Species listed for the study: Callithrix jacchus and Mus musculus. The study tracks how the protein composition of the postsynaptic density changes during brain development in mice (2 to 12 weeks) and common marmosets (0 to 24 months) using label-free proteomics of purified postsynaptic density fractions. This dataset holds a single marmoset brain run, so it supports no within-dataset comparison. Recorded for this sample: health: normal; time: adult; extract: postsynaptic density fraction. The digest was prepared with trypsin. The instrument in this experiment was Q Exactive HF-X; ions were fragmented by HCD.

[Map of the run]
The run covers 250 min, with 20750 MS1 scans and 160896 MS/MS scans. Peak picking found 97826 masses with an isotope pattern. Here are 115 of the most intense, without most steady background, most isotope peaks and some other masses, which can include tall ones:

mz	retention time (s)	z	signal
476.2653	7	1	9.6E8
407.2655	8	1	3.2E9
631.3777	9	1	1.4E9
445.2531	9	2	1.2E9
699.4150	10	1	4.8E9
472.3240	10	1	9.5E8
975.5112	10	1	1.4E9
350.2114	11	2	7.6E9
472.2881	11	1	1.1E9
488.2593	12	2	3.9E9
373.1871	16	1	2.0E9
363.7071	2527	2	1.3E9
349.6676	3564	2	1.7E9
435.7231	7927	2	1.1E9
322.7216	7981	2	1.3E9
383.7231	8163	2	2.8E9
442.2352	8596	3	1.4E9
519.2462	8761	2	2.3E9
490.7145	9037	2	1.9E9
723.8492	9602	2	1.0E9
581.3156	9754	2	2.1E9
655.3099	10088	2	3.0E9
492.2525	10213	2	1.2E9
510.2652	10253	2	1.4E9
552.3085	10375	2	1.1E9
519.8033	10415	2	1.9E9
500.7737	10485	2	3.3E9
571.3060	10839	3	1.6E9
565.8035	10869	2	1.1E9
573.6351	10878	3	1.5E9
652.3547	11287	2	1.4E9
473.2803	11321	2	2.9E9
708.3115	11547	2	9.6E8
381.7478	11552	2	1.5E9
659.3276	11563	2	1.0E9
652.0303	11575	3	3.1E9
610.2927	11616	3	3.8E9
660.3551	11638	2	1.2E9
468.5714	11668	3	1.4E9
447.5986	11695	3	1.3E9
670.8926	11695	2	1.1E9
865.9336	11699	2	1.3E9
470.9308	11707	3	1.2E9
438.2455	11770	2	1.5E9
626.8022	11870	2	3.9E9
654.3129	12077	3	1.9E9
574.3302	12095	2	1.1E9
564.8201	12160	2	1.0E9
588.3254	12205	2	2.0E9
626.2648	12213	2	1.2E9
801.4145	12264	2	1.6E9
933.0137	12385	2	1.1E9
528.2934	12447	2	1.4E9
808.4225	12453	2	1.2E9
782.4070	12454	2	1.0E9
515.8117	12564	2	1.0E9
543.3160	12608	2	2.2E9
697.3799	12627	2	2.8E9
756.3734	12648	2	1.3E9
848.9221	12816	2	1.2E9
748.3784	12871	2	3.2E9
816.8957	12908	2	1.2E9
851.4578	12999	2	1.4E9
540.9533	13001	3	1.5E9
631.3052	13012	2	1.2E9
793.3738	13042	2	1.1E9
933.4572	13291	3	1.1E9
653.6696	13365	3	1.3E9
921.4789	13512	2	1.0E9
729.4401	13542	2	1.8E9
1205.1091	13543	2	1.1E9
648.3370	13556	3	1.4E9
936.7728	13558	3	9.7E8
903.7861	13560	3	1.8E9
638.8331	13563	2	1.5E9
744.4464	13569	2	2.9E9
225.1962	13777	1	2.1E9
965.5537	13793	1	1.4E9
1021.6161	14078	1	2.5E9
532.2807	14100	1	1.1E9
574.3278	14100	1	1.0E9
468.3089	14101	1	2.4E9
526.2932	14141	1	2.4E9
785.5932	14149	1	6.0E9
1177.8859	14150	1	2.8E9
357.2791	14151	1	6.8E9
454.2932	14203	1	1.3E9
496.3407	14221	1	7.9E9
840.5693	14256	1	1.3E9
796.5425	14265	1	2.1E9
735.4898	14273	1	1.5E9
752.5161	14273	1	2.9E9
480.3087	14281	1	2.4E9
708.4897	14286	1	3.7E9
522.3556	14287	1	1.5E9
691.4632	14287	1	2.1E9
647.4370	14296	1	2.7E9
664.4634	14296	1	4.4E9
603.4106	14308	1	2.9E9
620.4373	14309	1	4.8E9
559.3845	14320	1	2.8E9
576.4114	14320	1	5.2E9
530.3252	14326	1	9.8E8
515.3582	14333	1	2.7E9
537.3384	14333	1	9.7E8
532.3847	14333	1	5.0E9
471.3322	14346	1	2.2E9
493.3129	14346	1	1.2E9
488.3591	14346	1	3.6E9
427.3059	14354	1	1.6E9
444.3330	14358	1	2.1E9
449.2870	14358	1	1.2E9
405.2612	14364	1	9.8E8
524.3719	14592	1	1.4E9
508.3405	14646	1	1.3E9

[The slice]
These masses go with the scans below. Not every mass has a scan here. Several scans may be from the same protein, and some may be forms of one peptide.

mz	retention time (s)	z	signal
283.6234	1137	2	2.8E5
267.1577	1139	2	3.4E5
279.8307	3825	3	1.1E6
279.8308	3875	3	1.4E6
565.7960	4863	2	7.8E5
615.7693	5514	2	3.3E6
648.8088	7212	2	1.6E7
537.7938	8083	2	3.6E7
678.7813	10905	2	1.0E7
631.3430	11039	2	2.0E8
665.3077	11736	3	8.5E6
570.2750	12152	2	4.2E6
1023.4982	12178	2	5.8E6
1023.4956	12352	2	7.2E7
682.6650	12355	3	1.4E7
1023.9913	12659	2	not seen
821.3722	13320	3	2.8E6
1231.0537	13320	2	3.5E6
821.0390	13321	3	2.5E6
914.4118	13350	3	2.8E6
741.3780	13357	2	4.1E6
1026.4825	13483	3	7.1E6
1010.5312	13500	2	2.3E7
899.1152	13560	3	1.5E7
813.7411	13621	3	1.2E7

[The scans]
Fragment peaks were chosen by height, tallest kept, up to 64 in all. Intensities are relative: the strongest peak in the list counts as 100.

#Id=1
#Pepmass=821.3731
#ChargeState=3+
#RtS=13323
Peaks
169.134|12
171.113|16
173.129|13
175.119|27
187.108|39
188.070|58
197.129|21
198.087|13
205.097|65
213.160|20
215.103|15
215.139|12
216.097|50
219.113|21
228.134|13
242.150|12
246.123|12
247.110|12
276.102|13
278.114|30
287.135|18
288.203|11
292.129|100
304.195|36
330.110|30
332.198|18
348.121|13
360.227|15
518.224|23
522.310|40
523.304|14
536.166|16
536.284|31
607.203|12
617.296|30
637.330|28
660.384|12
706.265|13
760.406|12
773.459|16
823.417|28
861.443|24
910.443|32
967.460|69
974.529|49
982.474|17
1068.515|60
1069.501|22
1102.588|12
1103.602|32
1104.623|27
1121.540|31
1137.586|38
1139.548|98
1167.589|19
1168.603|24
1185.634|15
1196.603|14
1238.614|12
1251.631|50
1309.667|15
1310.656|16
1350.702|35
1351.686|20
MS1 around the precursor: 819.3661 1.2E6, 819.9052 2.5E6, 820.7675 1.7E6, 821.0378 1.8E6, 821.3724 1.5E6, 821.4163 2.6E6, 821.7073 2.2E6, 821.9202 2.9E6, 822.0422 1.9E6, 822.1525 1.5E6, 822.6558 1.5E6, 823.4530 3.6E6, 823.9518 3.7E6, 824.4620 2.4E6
Candidate: VSC(cm)LGVTDDGM(ox)AVATGSWDSFLR picked at isotope +1
Match probability: 0.99
Protein: Guanine nucleotide-binding protein subunit beta-4 (Gnb4, P29387, Mus musculus)
Peak labels:
y1: 175.119
y2: 288.203
y4: 522.310
y5: 637.330
y6: 823.417
y7: 910.443
y8: 967.460
y9: 1068.515
y10: 1139.548
y11: 1238.614
y12: 1309.667
b2: 187.108
b3: 348.121
b5: 518.224
b6: 617.296
y10-18: 1121.540
b3-18: 330.110
int(AVA): 242.150
int(GM(ox)A): 276.102

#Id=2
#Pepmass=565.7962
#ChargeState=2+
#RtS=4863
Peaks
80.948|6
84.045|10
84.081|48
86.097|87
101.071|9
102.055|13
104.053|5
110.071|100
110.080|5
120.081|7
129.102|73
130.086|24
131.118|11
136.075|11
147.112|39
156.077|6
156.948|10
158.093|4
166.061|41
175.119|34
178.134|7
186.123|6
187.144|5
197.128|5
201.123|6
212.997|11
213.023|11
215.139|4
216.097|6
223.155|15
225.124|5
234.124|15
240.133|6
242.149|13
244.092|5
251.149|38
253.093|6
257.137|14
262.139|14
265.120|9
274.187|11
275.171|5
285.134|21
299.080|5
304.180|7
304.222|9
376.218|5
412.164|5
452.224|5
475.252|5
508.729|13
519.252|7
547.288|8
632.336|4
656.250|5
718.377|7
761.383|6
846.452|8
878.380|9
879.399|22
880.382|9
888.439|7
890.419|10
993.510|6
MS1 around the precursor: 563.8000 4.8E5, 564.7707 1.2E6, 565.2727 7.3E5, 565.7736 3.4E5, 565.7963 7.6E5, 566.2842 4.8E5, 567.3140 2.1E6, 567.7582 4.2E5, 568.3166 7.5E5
Candidate: HFIEVETQK
Match probability: 0.70
Protein: Mitochondrial import inner membrane translocase subunit (TIMM8A, U3D825), if the peptide is right
Peak labels:
y1: 147.112
y2: 275.171
y3: 376.218
y7: 846.452
b2: 285.134
y1-18: 129.102
y1-17: 130.086
a2: 257.137
Imm-E-18: 84.045
Imm-K-17: 84.081
Imm-L/I: 86.097
Imm-Q: 101.071
Imm-E: 102.055
Imm-H: 110.071
Imm-F: 120.081

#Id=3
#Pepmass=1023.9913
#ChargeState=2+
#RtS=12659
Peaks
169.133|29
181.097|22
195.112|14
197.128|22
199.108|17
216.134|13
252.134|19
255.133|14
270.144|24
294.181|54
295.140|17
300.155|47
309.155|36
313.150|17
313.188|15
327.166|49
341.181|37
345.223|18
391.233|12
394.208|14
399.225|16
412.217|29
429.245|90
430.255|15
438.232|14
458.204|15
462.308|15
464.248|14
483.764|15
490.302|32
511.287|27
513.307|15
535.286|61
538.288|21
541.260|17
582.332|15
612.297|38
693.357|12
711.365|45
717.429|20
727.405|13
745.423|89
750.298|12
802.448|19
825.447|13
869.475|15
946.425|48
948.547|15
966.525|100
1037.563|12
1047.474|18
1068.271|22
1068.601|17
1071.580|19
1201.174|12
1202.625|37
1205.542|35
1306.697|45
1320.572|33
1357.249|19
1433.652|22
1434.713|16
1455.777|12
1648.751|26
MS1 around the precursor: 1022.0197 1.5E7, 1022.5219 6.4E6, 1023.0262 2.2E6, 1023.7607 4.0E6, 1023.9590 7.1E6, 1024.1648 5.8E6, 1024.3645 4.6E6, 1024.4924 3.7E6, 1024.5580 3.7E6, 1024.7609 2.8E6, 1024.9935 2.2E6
Candidate: N(deam)ALVSQLDGTTPVC(cm)EDIGR
Match probability: 0.95
Protein: Cytochrome b-c1 complex subunit 1, mitochondrial (UQCRC1, A0A2R8MIH3)
Peak labels:
y3: 345.223
y6: 750.298
y8: 946.425
y9: 1047.474
y11: 1205.542
y12: 1320.572
y13: 1433.652
y15: 1648.751
b3: 300.155
b4: 399.225
b7: 727.405

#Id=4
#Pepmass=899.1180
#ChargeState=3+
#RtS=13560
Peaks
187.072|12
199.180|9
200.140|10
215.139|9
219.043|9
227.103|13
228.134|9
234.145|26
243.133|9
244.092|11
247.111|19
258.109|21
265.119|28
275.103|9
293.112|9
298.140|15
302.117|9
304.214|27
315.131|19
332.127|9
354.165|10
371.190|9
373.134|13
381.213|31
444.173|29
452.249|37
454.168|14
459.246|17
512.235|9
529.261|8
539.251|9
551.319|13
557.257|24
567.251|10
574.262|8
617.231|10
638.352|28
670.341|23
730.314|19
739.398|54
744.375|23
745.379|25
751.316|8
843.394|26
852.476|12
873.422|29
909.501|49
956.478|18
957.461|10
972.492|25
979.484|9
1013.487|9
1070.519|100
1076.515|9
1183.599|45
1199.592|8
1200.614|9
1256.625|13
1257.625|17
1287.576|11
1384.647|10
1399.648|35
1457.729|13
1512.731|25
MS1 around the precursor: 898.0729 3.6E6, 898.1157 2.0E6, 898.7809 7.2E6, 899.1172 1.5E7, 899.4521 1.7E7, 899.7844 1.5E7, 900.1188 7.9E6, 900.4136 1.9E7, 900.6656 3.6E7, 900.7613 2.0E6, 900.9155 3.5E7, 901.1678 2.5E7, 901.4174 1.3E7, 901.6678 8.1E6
Candidate: ADQELLLYSHDNIIC(cm)GITSVAFSK
Match probability: 0.99
Protein: Guanine nucleotide-binding protein subunit beta-4 (Gnb4, P29387, Mus musculus)
Peak labels:
y2: 234.145
y3: 381.213
y4: 452.249
y5: 551.319
y6: 638.352
y7: 739.398
y8: 852.476
y9: 909.501
y10: 1070.519
y11: 1183.599
b2: 187.072
b3: 315.131
b4: 444.173
b5: 557.257
b6: 670.341
b12: 1399.648
b13: 1512.731
b5-18: 539.251
a5: 529.261
int(NI-28): 200.140
int(IT): 215.139
int(C(cm)G): 219.043
int(NI): 228.134
int(EL): 243.133
int(DQ): 244.092
int(IC(cm)-28): 247.111
int(QE): 258.109
int(IC(cm)): 275.103
int(IC(cm)G): 332.127
int(QEL): 371.190
int(DQE): 373.134
int(SHDN): 454.168

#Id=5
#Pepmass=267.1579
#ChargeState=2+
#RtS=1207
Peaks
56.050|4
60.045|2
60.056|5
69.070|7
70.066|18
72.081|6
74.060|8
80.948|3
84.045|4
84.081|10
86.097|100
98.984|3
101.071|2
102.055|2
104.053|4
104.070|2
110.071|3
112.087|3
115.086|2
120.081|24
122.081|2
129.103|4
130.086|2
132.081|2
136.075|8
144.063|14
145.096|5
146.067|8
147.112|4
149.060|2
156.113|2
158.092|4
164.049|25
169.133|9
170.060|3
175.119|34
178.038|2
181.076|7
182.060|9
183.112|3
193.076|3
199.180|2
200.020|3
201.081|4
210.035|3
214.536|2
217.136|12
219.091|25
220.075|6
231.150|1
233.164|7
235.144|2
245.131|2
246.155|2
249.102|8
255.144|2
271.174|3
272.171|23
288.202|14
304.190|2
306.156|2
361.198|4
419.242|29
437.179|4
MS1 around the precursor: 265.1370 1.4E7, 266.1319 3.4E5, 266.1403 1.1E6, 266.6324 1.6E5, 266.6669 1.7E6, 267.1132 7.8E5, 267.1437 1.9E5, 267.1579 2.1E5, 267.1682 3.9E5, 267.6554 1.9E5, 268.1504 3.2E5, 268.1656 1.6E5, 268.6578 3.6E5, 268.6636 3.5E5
Candidate: no confident match

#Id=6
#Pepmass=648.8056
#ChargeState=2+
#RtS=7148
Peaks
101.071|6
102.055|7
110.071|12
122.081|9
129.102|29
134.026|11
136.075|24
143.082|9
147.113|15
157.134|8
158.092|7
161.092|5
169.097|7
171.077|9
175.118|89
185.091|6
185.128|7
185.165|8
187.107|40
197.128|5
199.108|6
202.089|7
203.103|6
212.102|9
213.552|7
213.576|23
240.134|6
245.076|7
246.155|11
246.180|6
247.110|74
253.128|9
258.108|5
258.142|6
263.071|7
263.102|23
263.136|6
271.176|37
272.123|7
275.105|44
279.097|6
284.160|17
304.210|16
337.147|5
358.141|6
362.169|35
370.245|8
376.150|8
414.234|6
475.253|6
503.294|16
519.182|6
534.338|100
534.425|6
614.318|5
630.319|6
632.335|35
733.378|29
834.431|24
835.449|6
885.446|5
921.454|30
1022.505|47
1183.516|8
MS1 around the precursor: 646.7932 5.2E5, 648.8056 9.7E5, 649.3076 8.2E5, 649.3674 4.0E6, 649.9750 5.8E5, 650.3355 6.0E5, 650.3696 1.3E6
Candidate: LC(cm)TSTTESAVAR
Match probability: 0.90
Protein: Cytochrome b-c1 complex subunit 1, mitochondrial (UQCRC1, A0A2R8MIH3)
Peak labels:
y1: 175.118
y2: 246.155
y5: 503.294
y6: 632.335
y7: 733.378
y8: 834.431
y9: 921.454
y10: 1022.505
y11: 1183.516
b2: 275.105
b3: 376.150
y1-17: 158.092
y6-18: 614.318
b3-18: 358.141
a2: 247.110
int(TT-18): 185.091
int(TT): 203.103
int(SAV-18): 240.134
int(SAV): 258.142
int(C(cm)T): 263.071
Imm-E: 102.055

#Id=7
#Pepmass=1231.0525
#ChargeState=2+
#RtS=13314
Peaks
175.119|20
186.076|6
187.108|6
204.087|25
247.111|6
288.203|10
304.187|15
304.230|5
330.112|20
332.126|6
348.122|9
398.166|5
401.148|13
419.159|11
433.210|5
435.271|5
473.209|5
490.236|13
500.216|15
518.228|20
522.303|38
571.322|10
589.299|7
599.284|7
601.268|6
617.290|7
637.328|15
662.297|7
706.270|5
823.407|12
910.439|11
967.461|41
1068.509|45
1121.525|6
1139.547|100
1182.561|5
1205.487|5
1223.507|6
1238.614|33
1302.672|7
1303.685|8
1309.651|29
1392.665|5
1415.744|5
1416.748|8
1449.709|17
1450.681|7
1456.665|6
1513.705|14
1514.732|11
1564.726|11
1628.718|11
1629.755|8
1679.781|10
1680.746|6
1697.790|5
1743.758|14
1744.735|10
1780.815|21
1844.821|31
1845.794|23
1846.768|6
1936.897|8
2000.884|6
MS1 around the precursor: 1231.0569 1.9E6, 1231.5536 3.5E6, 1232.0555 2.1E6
Candidate: VSC(cm)LGVTDDGM(ox)AVATGSWDSFLR
Match probability: 0.99
Protein: Guanine nucleotide-binding protein subunit beta-4 (Gnb4, P29387, Mus musculus)
Peak labels:
y1: 175.119
y2: 288.203
y3: 435.271
y4: 522.303
y5: 637.328
y6: 823.407
y7: 910.439
y8: 967.461
y9: 1068.509
y10: 1139.547
y11: 1238.614
y12: 1309.651
y14: 1513.705
y15: 1628.718
y16: 1743.758
y17: 1844.821
y19: 2000.884
b2: 187.108
b3: 348.122
b5: 518.228
b6: 617.290
y10-18: 1121.525
y14-64: 1449.709
y15-64: 1564.726
y17-64: 1780.815
y19-64: 1936.897
b3-18: 330.112
b5-18: 500.216
b6-18: 599.284
b12-18: 1205.487
a6: 589.299
int(C(cm)LG): 332.126
int(SC(cm)LG): 419.159

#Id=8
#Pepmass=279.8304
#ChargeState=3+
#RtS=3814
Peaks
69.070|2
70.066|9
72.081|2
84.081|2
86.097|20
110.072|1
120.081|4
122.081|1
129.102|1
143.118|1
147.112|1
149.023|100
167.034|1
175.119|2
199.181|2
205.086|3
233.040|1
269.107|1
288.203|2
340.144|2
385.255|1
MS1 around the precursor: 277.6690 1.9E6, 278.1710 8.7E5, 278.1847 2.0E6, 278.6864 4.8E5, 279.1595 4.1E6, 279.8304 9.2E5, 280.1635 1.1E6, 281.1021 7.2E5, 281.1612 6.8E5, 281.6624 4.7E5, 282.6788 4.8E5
Candidate: MHAIPLR
Match probability: 0.98
Protein: Guanine nucleotide-binding protein subunit beta-4 (Gnb4, P29387, Mus musculus)
Peak labels:
y1: 175.119
y2: 288.203
y3: 385.255
b2: 269.107
b3: 340.144
Imm-P: 70.066
Imm-L/I: 86.097
Imm-H: 110.072

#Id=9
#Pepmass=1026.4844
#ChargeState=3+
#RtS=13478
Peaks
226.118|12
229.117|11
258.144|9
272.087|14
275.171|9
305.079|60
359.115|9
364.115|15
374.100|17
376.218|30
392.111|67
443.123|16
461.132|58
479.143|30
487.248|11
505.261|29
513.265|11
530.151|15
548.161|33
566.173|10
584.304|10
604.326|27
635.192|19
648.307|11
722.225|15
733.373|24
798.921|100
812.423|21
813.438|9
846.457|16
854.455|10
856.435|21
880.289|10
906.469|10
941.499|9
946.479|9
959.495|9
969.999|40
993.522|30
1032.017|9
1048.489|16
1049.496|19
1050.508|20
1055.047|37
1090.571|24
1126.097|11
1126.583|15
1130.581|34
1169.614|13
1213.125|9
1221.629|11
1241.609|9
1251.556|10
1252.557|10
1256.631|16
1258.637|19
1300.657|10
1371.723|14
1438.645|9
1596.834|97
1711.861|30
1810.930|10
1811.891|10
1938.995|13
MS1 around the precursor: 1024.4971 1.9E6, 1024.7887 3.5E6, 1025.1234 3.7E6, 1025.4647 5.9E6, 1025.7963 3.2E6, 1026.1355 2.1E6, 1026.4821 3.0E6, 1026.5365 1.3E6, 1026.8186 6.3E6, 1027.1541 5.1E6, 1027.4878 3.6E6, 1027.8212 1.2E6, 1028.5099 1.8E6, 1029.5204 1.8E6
Candidate: (ac)-M(ox)DSSSSSSAAGLGAVDPQLQHFIEVETQK
Match probability: 0.99
Protein: Mitochondrial import inner membrane translocase subunit (TIMM8A, U3D825)
Peak labels:
y2: 275.171
y3: 376.218
y4: 505.261
y5: 604.326
y6: 733.373
y7: 846.457
y8: 993.522
y9: 1130.581
y10: 1258.637
y11: 1371.723
y13: 1596.834
y13^2: 798.921
y14: 1711.861
y14^2: 856.435
y15: 1810.930
y17: 1938.995
y17^2: 969.999
y19^2: 1055.047
y20^2: 1090.571
y21^2: 1126.097
y22^2: 1169.614
y23^2: 1213.125
y24^2: 1256.631
b2: 305.079
b3: 392.111
b4: 479.143
b5: 566.173
y2-17: 258.144
y4-18: 487.248
y10-17: 1241.609
b3-18: 374.100
b4-18: 461.132
b5-18: 548.161
b6-18: 635.192
b7-18: 722.225
b9-18: 880.289
a3: 364.115
int(PQ): 226.118
int(EV): 229.117

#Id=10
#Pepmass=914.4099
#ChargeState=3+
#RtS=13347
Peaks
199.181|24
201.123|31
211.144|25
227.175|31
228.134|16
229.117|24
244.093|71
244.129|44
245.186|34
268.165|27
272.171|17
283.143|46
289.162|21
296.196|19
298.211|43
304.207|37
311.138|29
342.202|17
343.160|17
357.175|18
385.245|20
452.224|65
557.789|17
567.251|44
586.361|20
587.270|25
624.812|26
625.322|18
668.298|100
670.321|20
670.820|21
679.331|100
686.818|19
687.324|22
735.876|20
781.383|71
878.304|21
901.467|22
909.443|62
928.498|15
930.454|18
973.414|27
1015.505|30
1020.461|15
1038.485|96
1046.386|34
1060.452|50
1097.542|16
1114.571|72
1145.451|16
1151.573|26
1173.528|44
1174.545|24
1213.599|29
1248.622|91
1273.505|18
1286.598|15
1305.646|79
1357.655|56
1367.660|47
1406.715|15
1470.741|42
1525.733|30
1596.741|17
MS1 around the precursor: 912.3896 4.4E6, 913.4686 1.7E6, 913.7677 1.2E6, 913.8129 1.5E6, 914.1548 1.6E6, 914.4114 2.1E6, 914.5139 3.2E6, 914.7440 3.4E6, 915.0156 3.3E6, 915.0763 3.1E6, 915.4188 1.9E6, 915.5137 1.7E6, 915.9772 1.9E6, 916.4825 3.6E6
Candidate: YFYDQC(cm)PAVAGYGPIEQLTDYNR
Match probability: 0.99
Protein: Cytochrome b-c1 complex subunit 1, mitochondrial (UQCRC1, A0A2R8MIH3)
Peak labels:
y2: 289.162
y3: 452.224
y4: 567.251
y5: 668.298
y6: 781.383
y7: 909.443
y8: 1038.485
y9: 1151.573
y10: 1248.622
y10^2: 624.812
y11: 1305.646
y13: 1525.733
y14: 1596.741
b2: 311.138
b6: 878.304
b8: 1046.386
b9: 1145.451
b11: 1273.505
y8-18: 1020.461
a2: 283.143
int(PI): 211.144
int(VAG): 228.134
int(DQ): 244.093
int(PAV): 268.165

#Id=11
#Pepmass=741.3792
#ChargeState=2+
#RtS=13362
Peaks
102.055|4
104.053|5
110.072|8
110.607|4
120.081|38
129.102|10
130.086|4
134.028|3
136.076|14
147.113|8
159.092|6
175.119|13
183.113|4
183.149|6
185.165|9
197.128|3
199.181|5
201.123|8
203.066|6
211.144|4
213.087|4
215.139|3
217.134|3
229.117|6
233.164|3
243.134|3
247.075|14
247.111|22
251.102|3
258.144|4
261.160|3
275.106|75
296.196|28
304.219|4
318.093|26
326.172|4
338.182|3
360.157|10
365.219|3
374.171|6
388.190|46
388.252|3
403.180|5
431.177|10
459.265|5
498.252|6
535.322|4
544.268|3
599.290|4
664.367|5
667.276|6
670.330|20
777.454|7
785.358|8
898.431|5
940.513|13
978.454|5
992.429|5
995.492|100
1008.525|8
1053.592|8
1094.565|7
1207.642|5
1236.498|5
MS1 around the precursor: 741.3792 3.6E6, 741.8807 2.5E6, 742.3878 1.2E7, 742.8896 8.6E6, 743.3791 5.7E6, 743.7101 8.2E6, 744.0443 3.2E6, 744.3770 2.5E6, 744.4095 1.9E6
Candidate: IC(cm)LVPLDAFNYR
Match probability: 0.99
Protein: Leucine-rich repeat transmembrane protein FLRT2 (Flrt2, Q8BLU0, Mus musculus)
Peak labels:
y1: 175.119
y2: 338.182
y4: 599.290
y5: 670.330
y6: 785.358
y7: 898.431
y8: 995.492
y8^2: 498.252
y9: 1094.565
y10: 1207.642
b2: 275.106
b3: 388.190
y8-17: 978.454
a2: 247.111
int(PL-28): 183.149
int(VP): 197.128
int(LD-28): 201.123
int(PL): 211.144
int(LD): 229.117
int(PLD): 326.172
int(C(cm)LV): 374.171
Imm-F: 120.081
Imm-Y: 136.076

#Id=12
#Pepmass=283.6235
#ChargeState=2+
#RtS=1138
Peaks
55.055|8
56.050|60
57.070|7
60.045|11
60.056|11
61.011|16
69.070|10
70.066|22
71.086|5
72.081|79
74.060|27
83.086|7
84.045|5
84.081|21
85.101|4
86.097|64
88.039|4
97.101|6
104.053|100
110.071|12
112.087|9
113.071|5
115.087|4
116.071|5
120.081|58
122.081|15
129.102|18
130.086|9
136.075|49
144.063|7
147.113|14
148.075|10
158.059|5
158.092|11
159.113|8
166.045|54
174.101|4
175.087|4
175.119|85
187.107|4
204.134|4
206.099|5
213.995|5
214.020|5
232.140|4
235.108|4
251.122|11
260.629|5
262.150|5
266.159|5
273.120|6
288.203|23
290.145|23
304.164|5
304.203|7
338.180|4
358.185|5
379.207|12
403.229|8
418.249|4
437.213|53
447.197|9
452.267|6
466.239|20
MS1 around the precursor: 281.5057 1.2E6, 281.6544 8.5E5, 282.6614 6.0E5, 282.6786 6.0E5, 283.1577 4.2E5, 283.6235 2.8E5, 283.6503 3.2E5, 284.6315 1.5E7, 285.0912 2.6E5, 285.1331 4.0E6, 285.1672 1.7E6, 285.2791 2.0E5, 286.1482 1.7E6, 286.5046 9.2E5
Candidate: unassigned

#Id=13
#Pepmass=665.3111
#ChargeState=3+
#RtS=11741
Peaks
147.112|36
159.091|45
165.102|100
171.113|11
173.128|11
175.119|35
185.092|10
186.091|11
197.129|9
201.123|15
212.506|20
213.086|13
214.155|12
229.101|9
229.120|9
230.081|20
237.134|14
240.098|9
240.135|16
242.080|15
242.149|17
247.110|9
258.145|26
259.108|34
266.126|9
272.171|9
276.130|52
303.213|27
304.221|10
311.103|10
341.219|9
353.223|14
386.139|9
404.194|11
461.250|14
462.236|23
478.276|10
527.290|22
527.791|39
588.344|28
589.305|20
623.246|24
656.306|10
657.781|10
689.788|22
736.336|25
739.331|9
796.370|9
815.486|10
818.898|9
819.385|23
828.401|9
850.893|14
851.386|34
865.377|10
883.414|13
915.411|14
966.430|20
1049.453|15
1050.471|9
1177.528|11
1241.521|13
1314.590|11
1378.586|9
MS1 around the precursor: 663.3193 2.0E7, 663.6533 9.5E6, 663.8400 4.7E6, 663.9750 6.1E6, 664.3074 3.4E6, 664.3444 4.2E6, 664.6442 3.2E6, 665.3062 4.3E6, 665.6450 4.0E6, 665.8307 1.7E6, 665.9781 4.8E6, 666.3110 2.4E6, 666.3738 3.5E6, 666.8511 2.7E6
Candidate: FQQLVHQM(ox)TELC(cm)WEK
Match probability: 0.99
Protein: Mitochondrial import inner membrane translocase subunit (TIMM8A, U3D825)
Peak labels:
y1: 147.112
y3: 462.236
y4: 623.246
y5: 736.336
y6: 865.377
y7: 966.430
y9: 1241.521
y10: 1378.586
y10^2: 689.788
y11^2: 739.331
b2: 276.130
b3: 404.194
y2-18: 258.145
y9-64: 1177.528
y10-64: 1314.590
b2-17: 259.108
b13-18^2: 850.893
b13-17^2: 851.386
b14-18^2: 915.411
int(QLV): 341.219
int(QLVH): 478.276
Imm-W: 159.091

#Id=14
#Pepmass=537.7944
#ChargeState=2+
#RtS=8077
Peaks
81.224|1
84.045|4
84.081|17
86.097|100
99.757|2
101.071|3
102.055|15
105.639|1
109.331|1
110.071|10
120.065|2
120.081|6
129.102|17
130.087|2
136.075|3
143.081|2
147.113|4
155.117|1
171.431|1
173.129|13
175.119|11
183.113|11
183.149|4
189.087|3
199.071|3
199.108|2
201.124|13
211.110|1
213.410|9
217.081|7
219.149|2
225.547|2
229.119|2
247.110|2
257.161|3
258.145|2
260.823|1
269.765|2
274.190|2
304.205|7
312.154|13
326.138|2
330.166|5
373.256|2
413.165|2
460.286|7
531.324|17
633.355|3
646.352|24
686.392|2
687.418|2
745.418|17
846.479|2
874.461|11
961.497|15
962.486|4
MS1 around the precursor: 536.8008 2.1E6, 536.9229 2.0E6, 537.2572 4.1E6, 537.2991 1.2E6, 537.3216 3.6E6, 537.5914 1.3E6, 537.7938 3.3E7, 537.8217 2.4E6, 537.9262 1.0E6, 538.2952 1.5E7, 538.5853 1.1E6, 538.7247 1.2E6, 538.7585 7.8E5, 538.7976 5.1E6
Candidate: ISEVDASVVR
Match probability: 0.99
Protein: Cytochrome b-c1 complex subunit 1, mitochondrial (UQCRC1, A0A2R8MIH3)
Peak labels:
y1: 175.119
y2: 274.190
y3: 373.256
y4: 460.286
y5: 531.324
y6: 646.352
y7: 745.418
y8: 874.461
y9: 961.497
b2: 201.124
b3: 330.166
y2-17: 257.161
b2-18: 183.113
b3-18: 312.154
a2: 173.129
int(SE-28): 189.087
int(SE-18): 199.071
int(EV-18): 211.110
int(SE): 217.081
int(EV): 229.119
int(ASV): 258.145
Imm-E-18: 84.045
Imm-L/I: 86.097
Imm-E: 102.055

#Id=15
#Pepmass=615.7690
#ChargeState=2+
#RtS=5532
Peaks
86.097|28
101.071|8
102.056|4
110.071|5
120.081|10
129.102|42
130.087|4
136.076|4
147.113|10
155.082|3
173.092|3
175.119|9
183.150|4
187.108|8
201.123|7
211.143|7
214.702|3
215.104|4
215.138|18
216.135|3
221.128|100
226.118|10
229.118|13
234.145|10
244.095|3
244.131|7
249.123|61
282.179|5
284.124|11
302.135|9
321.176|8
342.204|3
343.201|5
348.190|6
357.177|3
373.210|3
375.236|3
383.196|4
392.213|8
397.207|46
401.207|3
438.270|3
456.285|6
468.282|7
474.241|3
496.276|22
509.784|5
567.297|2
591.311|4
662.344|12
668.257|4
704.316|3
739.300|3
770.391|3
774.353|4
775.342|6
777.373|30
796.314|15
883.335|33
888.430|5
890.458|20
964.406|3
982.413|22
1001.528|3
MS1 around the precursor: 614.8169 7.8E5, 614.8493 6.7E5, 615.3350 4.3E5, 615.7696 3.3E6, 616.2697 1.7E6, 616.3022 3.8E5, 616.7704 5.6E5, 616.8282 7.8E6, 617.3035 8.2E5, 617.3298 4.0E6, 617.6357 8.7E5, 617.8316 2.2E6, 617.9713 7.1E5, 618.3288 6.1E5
Candidate: TFVSGAC(cm)DASSK
Match probability: 0.99
Protein: Guanine nucleotide-binding protein subunit beta-4 (Gnb4, P29387, Mus musculus)
Peak labels:
y1: 147.113
y2: 234.145
y3: 321.176
y4: 392.213
y6: 668.257
y8: 796.314
y10: 982.413
b2: 249.123
b3: 348.190
y1-18: 129.102
y1-17: 130.087
y2-18: 216.135
y10-18: 964.406
a2: 221.128
int(VS): 187.108
int(VSG-18): 226.118
int(VSG): 244.131
Imm-F: 120.081

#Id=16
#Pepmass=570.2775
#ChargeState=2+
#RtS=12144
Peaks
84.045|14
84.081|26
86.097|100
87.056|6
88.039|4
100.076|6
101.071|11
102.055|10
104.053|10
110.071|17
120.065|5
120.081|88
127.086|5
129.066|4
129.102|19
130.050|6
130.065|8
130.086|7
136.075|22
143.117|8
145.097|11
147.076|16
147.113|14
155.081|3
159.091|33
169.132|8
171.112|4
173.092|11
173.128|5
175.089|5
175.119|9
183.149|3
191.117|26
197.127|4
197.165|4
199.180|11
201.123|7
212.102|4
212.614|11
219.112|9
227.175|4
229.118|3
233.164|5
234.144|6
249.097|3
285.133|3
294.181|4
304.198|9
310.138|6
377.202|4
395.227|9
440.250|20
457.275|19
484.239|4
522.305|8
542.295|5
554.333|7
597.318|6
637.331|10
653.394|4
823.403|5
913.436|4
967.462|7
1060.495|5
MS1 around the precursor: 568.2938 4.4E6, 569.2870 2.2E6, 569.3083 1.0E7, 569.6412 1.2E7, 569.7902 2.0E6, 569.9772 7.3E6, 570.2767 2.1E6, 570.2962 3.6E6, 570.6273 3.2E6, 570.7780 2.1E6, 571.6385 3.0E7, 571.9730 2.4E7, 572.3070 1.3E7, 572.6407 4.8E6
Relative to scan 7, this peptide measures about 1321.55 Da lighter. Recurring here: scan 7's y1, y4, y5, y6 and y8.
Candidate: ATGSWDSFLR
Match probability: 0.75
Protein: Guanine nucleotide-binding protein subunit beta-4 (Gnb4, P29387, Mus musculus), if the peptide is right
Peak labels:
y1: 175.119
y4: 522.305
y5: 637.331
y6: 823.403
y8: 967.462
y8^2: 484.239
b2: 173.092
b2-18: 155.081
b3-18: 212.102
a2: 145.097
Imm-L/I: 86.097
Imm-D: 88.039
Imm-F: 120.081
Imm-W: 159.091

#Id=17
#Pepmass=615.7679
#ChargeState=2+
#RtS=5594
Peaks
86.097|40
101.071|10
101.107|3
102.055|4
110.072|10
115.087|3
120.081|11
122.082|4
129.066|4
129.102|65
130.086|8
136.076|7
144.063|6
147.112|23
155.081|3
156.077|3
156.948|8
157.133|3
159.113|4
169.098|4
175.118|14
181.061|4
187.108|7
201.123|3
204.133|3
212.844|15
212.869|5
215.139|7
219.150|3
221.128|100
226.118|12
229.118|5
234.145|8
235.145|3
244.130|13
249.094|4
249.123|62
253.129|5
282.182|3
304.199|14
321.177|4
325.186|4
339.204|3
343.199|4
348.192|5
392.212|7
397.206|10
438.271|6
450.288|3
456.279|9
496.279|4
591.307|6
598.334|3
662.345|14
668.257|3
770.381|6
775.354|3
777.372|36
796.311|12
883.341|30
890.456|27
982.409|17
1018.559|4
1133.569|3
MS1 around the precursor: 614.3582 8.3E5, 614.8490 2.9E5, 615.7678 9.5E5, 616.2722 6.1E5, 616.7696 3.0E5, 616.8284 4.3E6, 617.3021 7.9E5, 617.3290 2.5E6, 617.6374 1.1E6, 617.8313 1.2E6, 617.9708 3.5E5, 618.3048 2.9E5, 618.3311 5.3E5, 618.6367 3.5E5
Same precursor as scan 15. Recurring here: that scan's b3, y1, y2, y3, y4, y6, y8 and y10.
Candidate: TFVSGAC(cm)DASSK
Match probability: 0.99
Protein: Guanine nucleotide-binding protein subunit beta-4 (Gnb4, P29387, Mus musculus)
Peak labels:
y1: 147.112
y2: 234.145
y3: 321.177
y4: 392.212
y6: 668.257
y8: 796.311
y9: 883.341
y10: 982.409
b2: 249.123
b3: 348.192
y1-18: 129.102
y1-17: 130.086
a2: 221.128
int(VSG-18): 226.118
int(VSG): 244.130
Imm-K: 101.107
Imm-F: 120.081

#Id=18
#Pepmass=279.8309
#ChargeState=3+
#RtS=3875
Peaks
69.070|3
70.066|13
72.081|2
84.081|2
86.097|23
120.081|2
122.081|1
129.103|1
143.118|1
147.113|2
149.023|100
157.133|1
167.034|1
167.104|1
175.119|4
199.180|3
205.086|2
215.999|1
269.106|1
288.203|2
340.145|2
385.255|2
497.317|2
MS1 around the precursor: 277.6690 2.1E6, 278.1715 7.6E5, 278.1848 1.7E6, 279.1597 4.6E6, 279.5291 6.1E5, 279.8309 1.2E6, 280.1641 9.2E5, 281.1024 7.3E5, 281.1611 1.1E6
Same precursor as scan 8. The peaks in common include scan 8's b2, b3, y1, y2 and y3.
Candidate: MHAIPLR
Match probability: 0.98
Protein: Guanine nucleotide-binding protein subunit beta-4 (Gnb4, P29387, Mus musculus)
Peak labels:
y1: 175.119
y2: 288.203
y3: 385.255
b2: 269.106
b3: 340.145
Imm-P: 70.066
Imm-L/I: 86.097

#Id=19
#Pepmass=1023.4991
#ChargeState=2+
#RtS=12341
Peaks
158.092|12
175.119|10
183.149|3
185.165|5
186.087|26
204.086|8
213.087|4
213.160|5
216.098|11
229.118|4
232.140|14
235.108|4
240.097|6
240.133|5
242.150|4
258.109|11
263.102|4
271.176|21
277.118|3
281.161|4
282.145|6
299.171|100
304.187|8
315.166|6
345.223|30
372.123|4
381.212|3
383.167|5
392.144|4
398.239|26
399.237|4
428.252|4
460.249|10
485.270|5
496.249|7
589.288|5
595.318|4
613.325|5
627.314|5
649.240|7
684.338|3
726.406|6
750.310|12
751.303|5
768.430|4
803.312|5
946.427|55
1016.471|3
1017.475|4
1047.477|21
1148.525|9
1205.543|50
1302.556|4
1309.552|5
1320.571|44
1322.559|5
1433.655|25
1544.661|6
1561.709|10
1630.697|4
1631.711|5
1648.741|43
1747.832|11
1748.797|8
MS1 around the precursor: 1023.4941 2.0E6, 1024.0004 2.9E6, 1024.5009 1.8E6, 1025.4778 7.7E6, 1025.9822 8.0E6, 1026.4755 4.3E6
Relative to scan 3, the neutral mass is about 0.98 Da lighter. Recurring here: that scan's y3, y6, y8, y9, y11, y12, y13 and y15. Shifted by that mass: that scan's b3 to 299.171, b4 to 398.239, b7 to 726.406.
Candidate: NALVSQLDGTTPVC(cm)EDIGR
Match probability: 0.99
Protein: Cytochrome b-c1 complex subunit 1, mitochondrial (UQCRC1, A0A2R8MIH3)
Peak labels:
y1: 175.119
y2: 232.140
y3: 345.223
y4: 460.249
y5: 589.288
y6: 750.310
y8: 946.427
y9: 1047.477
y10: 1148.525
y11: 1205.543
y12: 1320.571
y13: 1433.655
y14: 1561.709
y15: 1648.741
y16: 1747.832
b2: 186.087
b3: 299.171
b4: 398.239
b5: 485.270
b6: 613.325
b7: 726.406
y12-18: 1302.556
y15-17: 1631.711
b3-18: 281.161
b3-17: 282.145
b4-17: 381.212
b6-18: 595.318
a2: 158.092
a3: 271.176
int(LV-28): 185.165
int(LV): 213.160
int(SQ): 216.098
int(LD): 229.118
int(QL): 242.150
int(VSQ): 315.166
int(LVSQ): 428.252

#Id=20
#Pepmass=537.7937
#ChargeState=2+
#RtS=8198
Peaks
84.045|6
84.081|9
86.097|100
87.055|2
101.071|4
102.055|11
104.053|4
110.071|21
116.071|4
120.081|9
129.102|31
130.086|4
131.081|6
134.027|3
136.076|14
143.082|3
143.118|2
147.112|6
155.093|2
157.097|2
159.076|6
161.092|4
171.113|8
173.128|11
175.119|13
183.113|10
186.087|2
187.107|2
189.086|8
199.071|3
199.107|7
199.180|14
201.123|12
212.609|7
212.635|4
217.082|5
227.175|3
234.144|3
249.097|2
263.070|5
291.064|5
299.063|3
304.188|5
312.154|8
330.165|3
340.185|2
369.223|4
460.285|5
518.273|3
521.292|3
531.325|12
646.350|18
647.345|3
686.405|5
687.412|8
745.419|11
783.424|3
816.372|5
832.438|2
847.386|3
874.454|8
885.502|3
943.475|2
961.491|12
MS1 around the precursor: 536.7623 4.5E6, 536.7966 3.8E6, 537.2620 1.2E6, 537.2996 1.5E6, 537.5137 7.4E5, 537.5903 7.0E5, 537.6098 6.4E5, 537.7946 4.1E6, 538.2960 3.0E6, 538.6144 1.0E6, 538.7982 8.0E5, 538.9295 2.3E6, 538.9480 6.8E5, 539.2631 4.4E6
The same precursor as scan 14, but 2 min later. Shared peaks include that scan's b3, y1, y4, y5, y6, y7, y8 and y9.
Candidate: ISEVDASVVR
Match probability: 0.99
Protein: Cytochrome b-c1 complex subunit 1, mitochondrial (UQCRC1, A0A2R8MIH3)
Peak labels:
y1: 175.119
y4: 460.285
y5: 531.325
y6: 646.350
y7: 745.419
y8: 874.454
y9: 961.491
b2: 201.123
b3: 330.165
y9-18: 943.475
b2-18: 183.113
b3-18: 312.154
a2: 173.128
int(AS-28): 131.081
int(AS): 159.076
int(SV): 187.107
int(SE-28): 189.086
int(SE-18): 199.071
int(SE): 217.082
Imm-E-18: 84.045
Imm-L/I: 86.097
Imm-E: 102.055

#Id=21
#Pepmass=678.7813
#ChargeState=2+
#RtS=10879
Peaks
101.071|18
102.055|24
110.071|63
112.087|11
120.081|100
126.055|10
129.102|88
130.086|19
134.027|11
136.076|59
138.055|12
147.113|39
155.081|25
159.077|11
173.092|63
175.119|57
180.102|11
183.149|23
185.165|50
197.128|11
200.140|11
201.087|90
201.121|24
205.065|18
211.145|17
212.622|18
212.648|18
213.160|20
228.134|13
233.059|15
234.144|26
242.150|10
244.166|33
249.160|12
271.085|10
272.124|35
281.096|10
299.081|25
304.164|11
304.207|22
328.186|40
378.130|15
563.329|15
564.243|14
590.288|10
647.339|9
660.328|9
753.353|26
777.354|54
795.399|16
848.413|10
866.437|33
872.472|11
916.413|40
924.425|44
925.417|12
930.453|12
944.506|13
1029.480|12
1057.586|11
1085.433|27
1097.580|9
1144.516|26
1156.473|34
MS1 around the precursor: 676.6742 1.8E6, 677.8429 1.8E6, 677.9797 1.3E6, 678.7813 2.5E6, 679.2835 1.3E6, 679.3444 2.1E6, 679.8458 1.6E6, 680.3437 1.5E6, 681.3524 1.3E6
Candidate: AEAC(cm)FVNC(cm)VER
Match probability: 0.99
Protein: Mitochondrial import inner membrane translocase subunit (TIMM8A, U3D825)
Peak labels:
y1: 175.119
y2: 304.164
y4: 564.243
y6: 777.354
y7: 924.425
y8: 1085.433
y9: 1156.473
b2: 201.087
b3: 272.124
a2: 173.092
Imm-E: 102.055
Imm-R-17: 112.087
Imm-F: 120.081

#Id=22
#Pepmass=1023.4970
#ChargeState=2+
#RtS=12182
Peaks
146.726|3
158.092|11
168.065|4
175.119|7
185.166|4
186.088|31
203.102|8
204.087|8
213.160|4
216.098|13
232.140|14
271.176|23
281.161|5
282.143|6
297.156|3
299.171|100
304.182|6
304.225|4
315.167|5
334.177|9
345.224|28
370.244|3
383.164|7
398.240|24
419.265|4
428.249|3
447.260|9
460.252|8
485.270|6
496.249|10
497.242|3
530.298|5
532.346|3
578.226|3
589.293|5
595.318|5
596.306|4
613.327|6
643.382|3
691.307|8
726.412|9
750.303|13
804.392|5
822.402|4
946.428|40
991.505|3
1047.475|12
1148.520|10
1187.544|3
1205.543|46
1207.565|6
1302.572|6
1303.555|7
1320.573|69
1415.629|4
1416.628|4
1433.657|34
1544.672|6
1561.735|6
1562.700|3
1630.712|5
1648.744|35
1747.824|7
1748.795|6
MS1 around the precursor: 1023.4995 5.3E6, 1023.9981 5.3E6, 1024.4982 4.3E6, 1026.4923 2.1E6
The same precursor as scan 19, but 3 min earlier. Recurring here: that scan's y8, y9, y10, y11, y12, y13, y15 and y16.
Candidate: NALVSQLDGTTPVC(cm)EDIGR
Match probability: 0.99
Protein: Cytochrome b-c1 complex subunit 1, mitochondrial (UQCRC1, A0A2R8MIH3)
Peak labels:
y1: 175.119
y2: 232.140
y3: 345.224
y4: 460.252
y5: 589.293
y6: 750.303
y8: 946.428
y9: 1047.475
y10: 1148.520
y11: 1205.543
y12: 1320.573
y13: 1433.657
y15: 1648.744
y16: 1747.824
b2: 186.088
b3: 299.171
b4: 398.240
b5: 485.270
b6: 613.327
b7: 726.412
y11-18: 1187.544
y12-18: 1302.572
y12-17: 1303.555
y13-18: 1415.629
y13-17: 1416.628
y14-17: 1544.672
b3-18: 281.161
b3-17: 282.143
b6-18: 595.318
b6-17: 596.306
a2: 158.092
a3: 271.176
a4: 370.244
int(LV-28): 185.166
int(TT): 203.102
int(LV): 213.160
int(SQ): 216.098
int(VSQ-18): 297.156
int(VSQ): 315.167
int(LVSQ): 428.249

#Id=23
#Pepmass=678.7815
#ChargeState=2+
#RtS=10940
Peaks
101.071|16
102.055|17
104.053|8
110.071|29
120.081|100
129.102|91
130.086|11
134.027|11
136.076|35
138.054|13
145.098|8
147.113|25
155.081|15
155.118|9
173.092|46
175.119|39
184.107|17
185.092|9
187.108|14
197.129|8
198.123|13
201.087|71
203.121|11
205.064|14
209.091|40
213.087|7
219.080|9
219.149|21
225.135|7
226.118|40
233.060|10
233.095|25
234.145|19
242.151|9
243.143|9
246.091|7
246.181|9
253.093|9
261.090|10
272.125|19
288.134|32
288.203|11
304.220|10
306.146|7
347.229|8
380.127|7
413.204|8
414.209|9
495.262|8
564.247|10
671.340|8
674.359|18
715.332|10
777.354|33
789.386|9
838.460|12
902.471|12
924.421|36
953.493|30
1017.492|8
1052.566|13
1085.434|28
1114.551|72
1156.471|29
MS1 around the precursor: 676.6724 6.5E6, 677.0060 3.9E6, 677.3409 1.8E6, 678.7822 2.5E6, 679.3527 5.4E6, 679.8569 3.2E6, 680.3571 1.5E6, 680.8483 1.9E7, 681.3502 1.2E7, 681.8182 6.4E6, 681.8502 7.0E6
Same precursor as scan 21. The peaks in common include that scan's b2, b3, y1, y4, y6, y7, y8 and y9.
Candidate: AEAC(cm)FVNC(cm)VER
Match probability: 0.99
Protein: Mitochondrial import inner membrane translocase subunit (TIMM8A, U3D825)
Peak labels:
y1: 175.119
y4: 564.247
y6: 777.354
y7: 924.421
y8: 1085.434
y9: 1156.471
b2: 201.087
b3: 272.125
a2: 173.092
int(AC(cm)F): 380.127
Imm-E: 102.055
Imm-F: 120.081
Likely also present: GTFVDYQTTVVK (2+), giving y1 147.113, y2 246.181, b3 306.146, y7 838.460, y8 953.493, y9 1052.566

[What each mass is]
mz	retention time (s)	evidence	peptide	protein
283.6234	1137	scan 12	unassigned	-
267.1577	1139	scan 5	unassigned	-
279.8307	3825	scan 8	MHAIPLR	Gnb4
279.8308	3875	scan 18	MHAIPLR	Gnb4
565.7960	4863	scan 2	HFIEVETQK (uncertain)	TIMM8A, if the peptide is right
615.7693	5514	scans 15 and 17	TFVSGAC(cm)DASSK	Gnb4
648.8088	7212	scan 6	LC(cm)TSTTESAVAR	UQCRC1
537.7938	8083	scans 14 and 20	ISEVDASVVR	UQCRC1
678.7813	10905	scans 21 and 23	AEAC(cm)FVNC(cm)VER	TIMM8A
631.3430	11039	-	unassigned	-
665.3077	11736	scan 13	FQQLVHQM(ox)TELC(cm)WEK	TIMM8A
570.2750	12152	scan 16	ATGSWDSFLR (uncertain)	Gnb4, if the peptide is right
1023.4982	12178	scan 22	NALVSQLDGTTPVC(cm)EDIGR	UQCRC1
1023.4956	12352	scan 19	NALVSQLDGTTPVC(cm)EDIGR	UQCRC1
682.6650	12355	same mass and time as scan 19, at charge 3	NALVSQLDGTTPVC(cm)EDIGR	UQCRC1
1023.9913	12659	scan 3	N(deam)ALVSQLDGTTPVC(cm)EDIGR	UQCRC1
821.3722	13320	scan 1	VSC(cm)LGVTDDGM(ox)AVATGSWDSFLR picked at isotope +1	Gnb4
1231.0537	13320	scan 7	VSC(cm)LGVTDDGM(ox)AVATGSWDSFLR	Gnb4
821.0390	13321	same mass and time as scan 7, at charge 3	VSC(cm)LGVTDDGM(ox)AVATGSWDSFLR	Gnb4
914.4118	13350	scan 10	YFYDQC(cm)PAVAGYGPIEQLTDYNR	UQCRC1
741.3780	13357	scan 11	IC(cm)LVPLDAFNYR	Flrt2
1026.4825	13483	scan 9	(ac)-M(ox)DSSSSSSAAGLGAVDPQLQHFIEVETQK	TIMM8A
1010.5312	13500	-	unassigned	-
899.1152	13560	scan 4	ADQELLLYSHDNIIC(cm)GITSVAFSK	Gnb4
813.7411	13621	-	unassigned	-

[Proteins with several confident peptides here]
- Scans 1, 4, 7, 8, 15, 17 and 18: 4 peptides of Guanine nucleotide-binding protein subunit beta-4 (Gnb4, P29387, Mus musculus). These scans cover residues 90-96, 198-209, 257-280 and 315-337 of its 340 residues. Scan 16 may belong here too.
- Scans 3, 6, 10, 14, 19, 20 and 22: 4 peptides of Cytochrome b-c1 complex subunit 1, mitochondrial (UQCRC1, A0A2R8MIH3). These scans cover residues 379-390, 397-415, 433-442 and 448-470 of its 480 residues.
- Scans 9, 13, 21 and 23: 3 peptides of Mitochondrial import inner membrane translocase subunit (TIMM8A, U3D825). These scans cover residues 1-29, 32-46 and 59-69 of its 97 residues. Scan 2 may belong here too.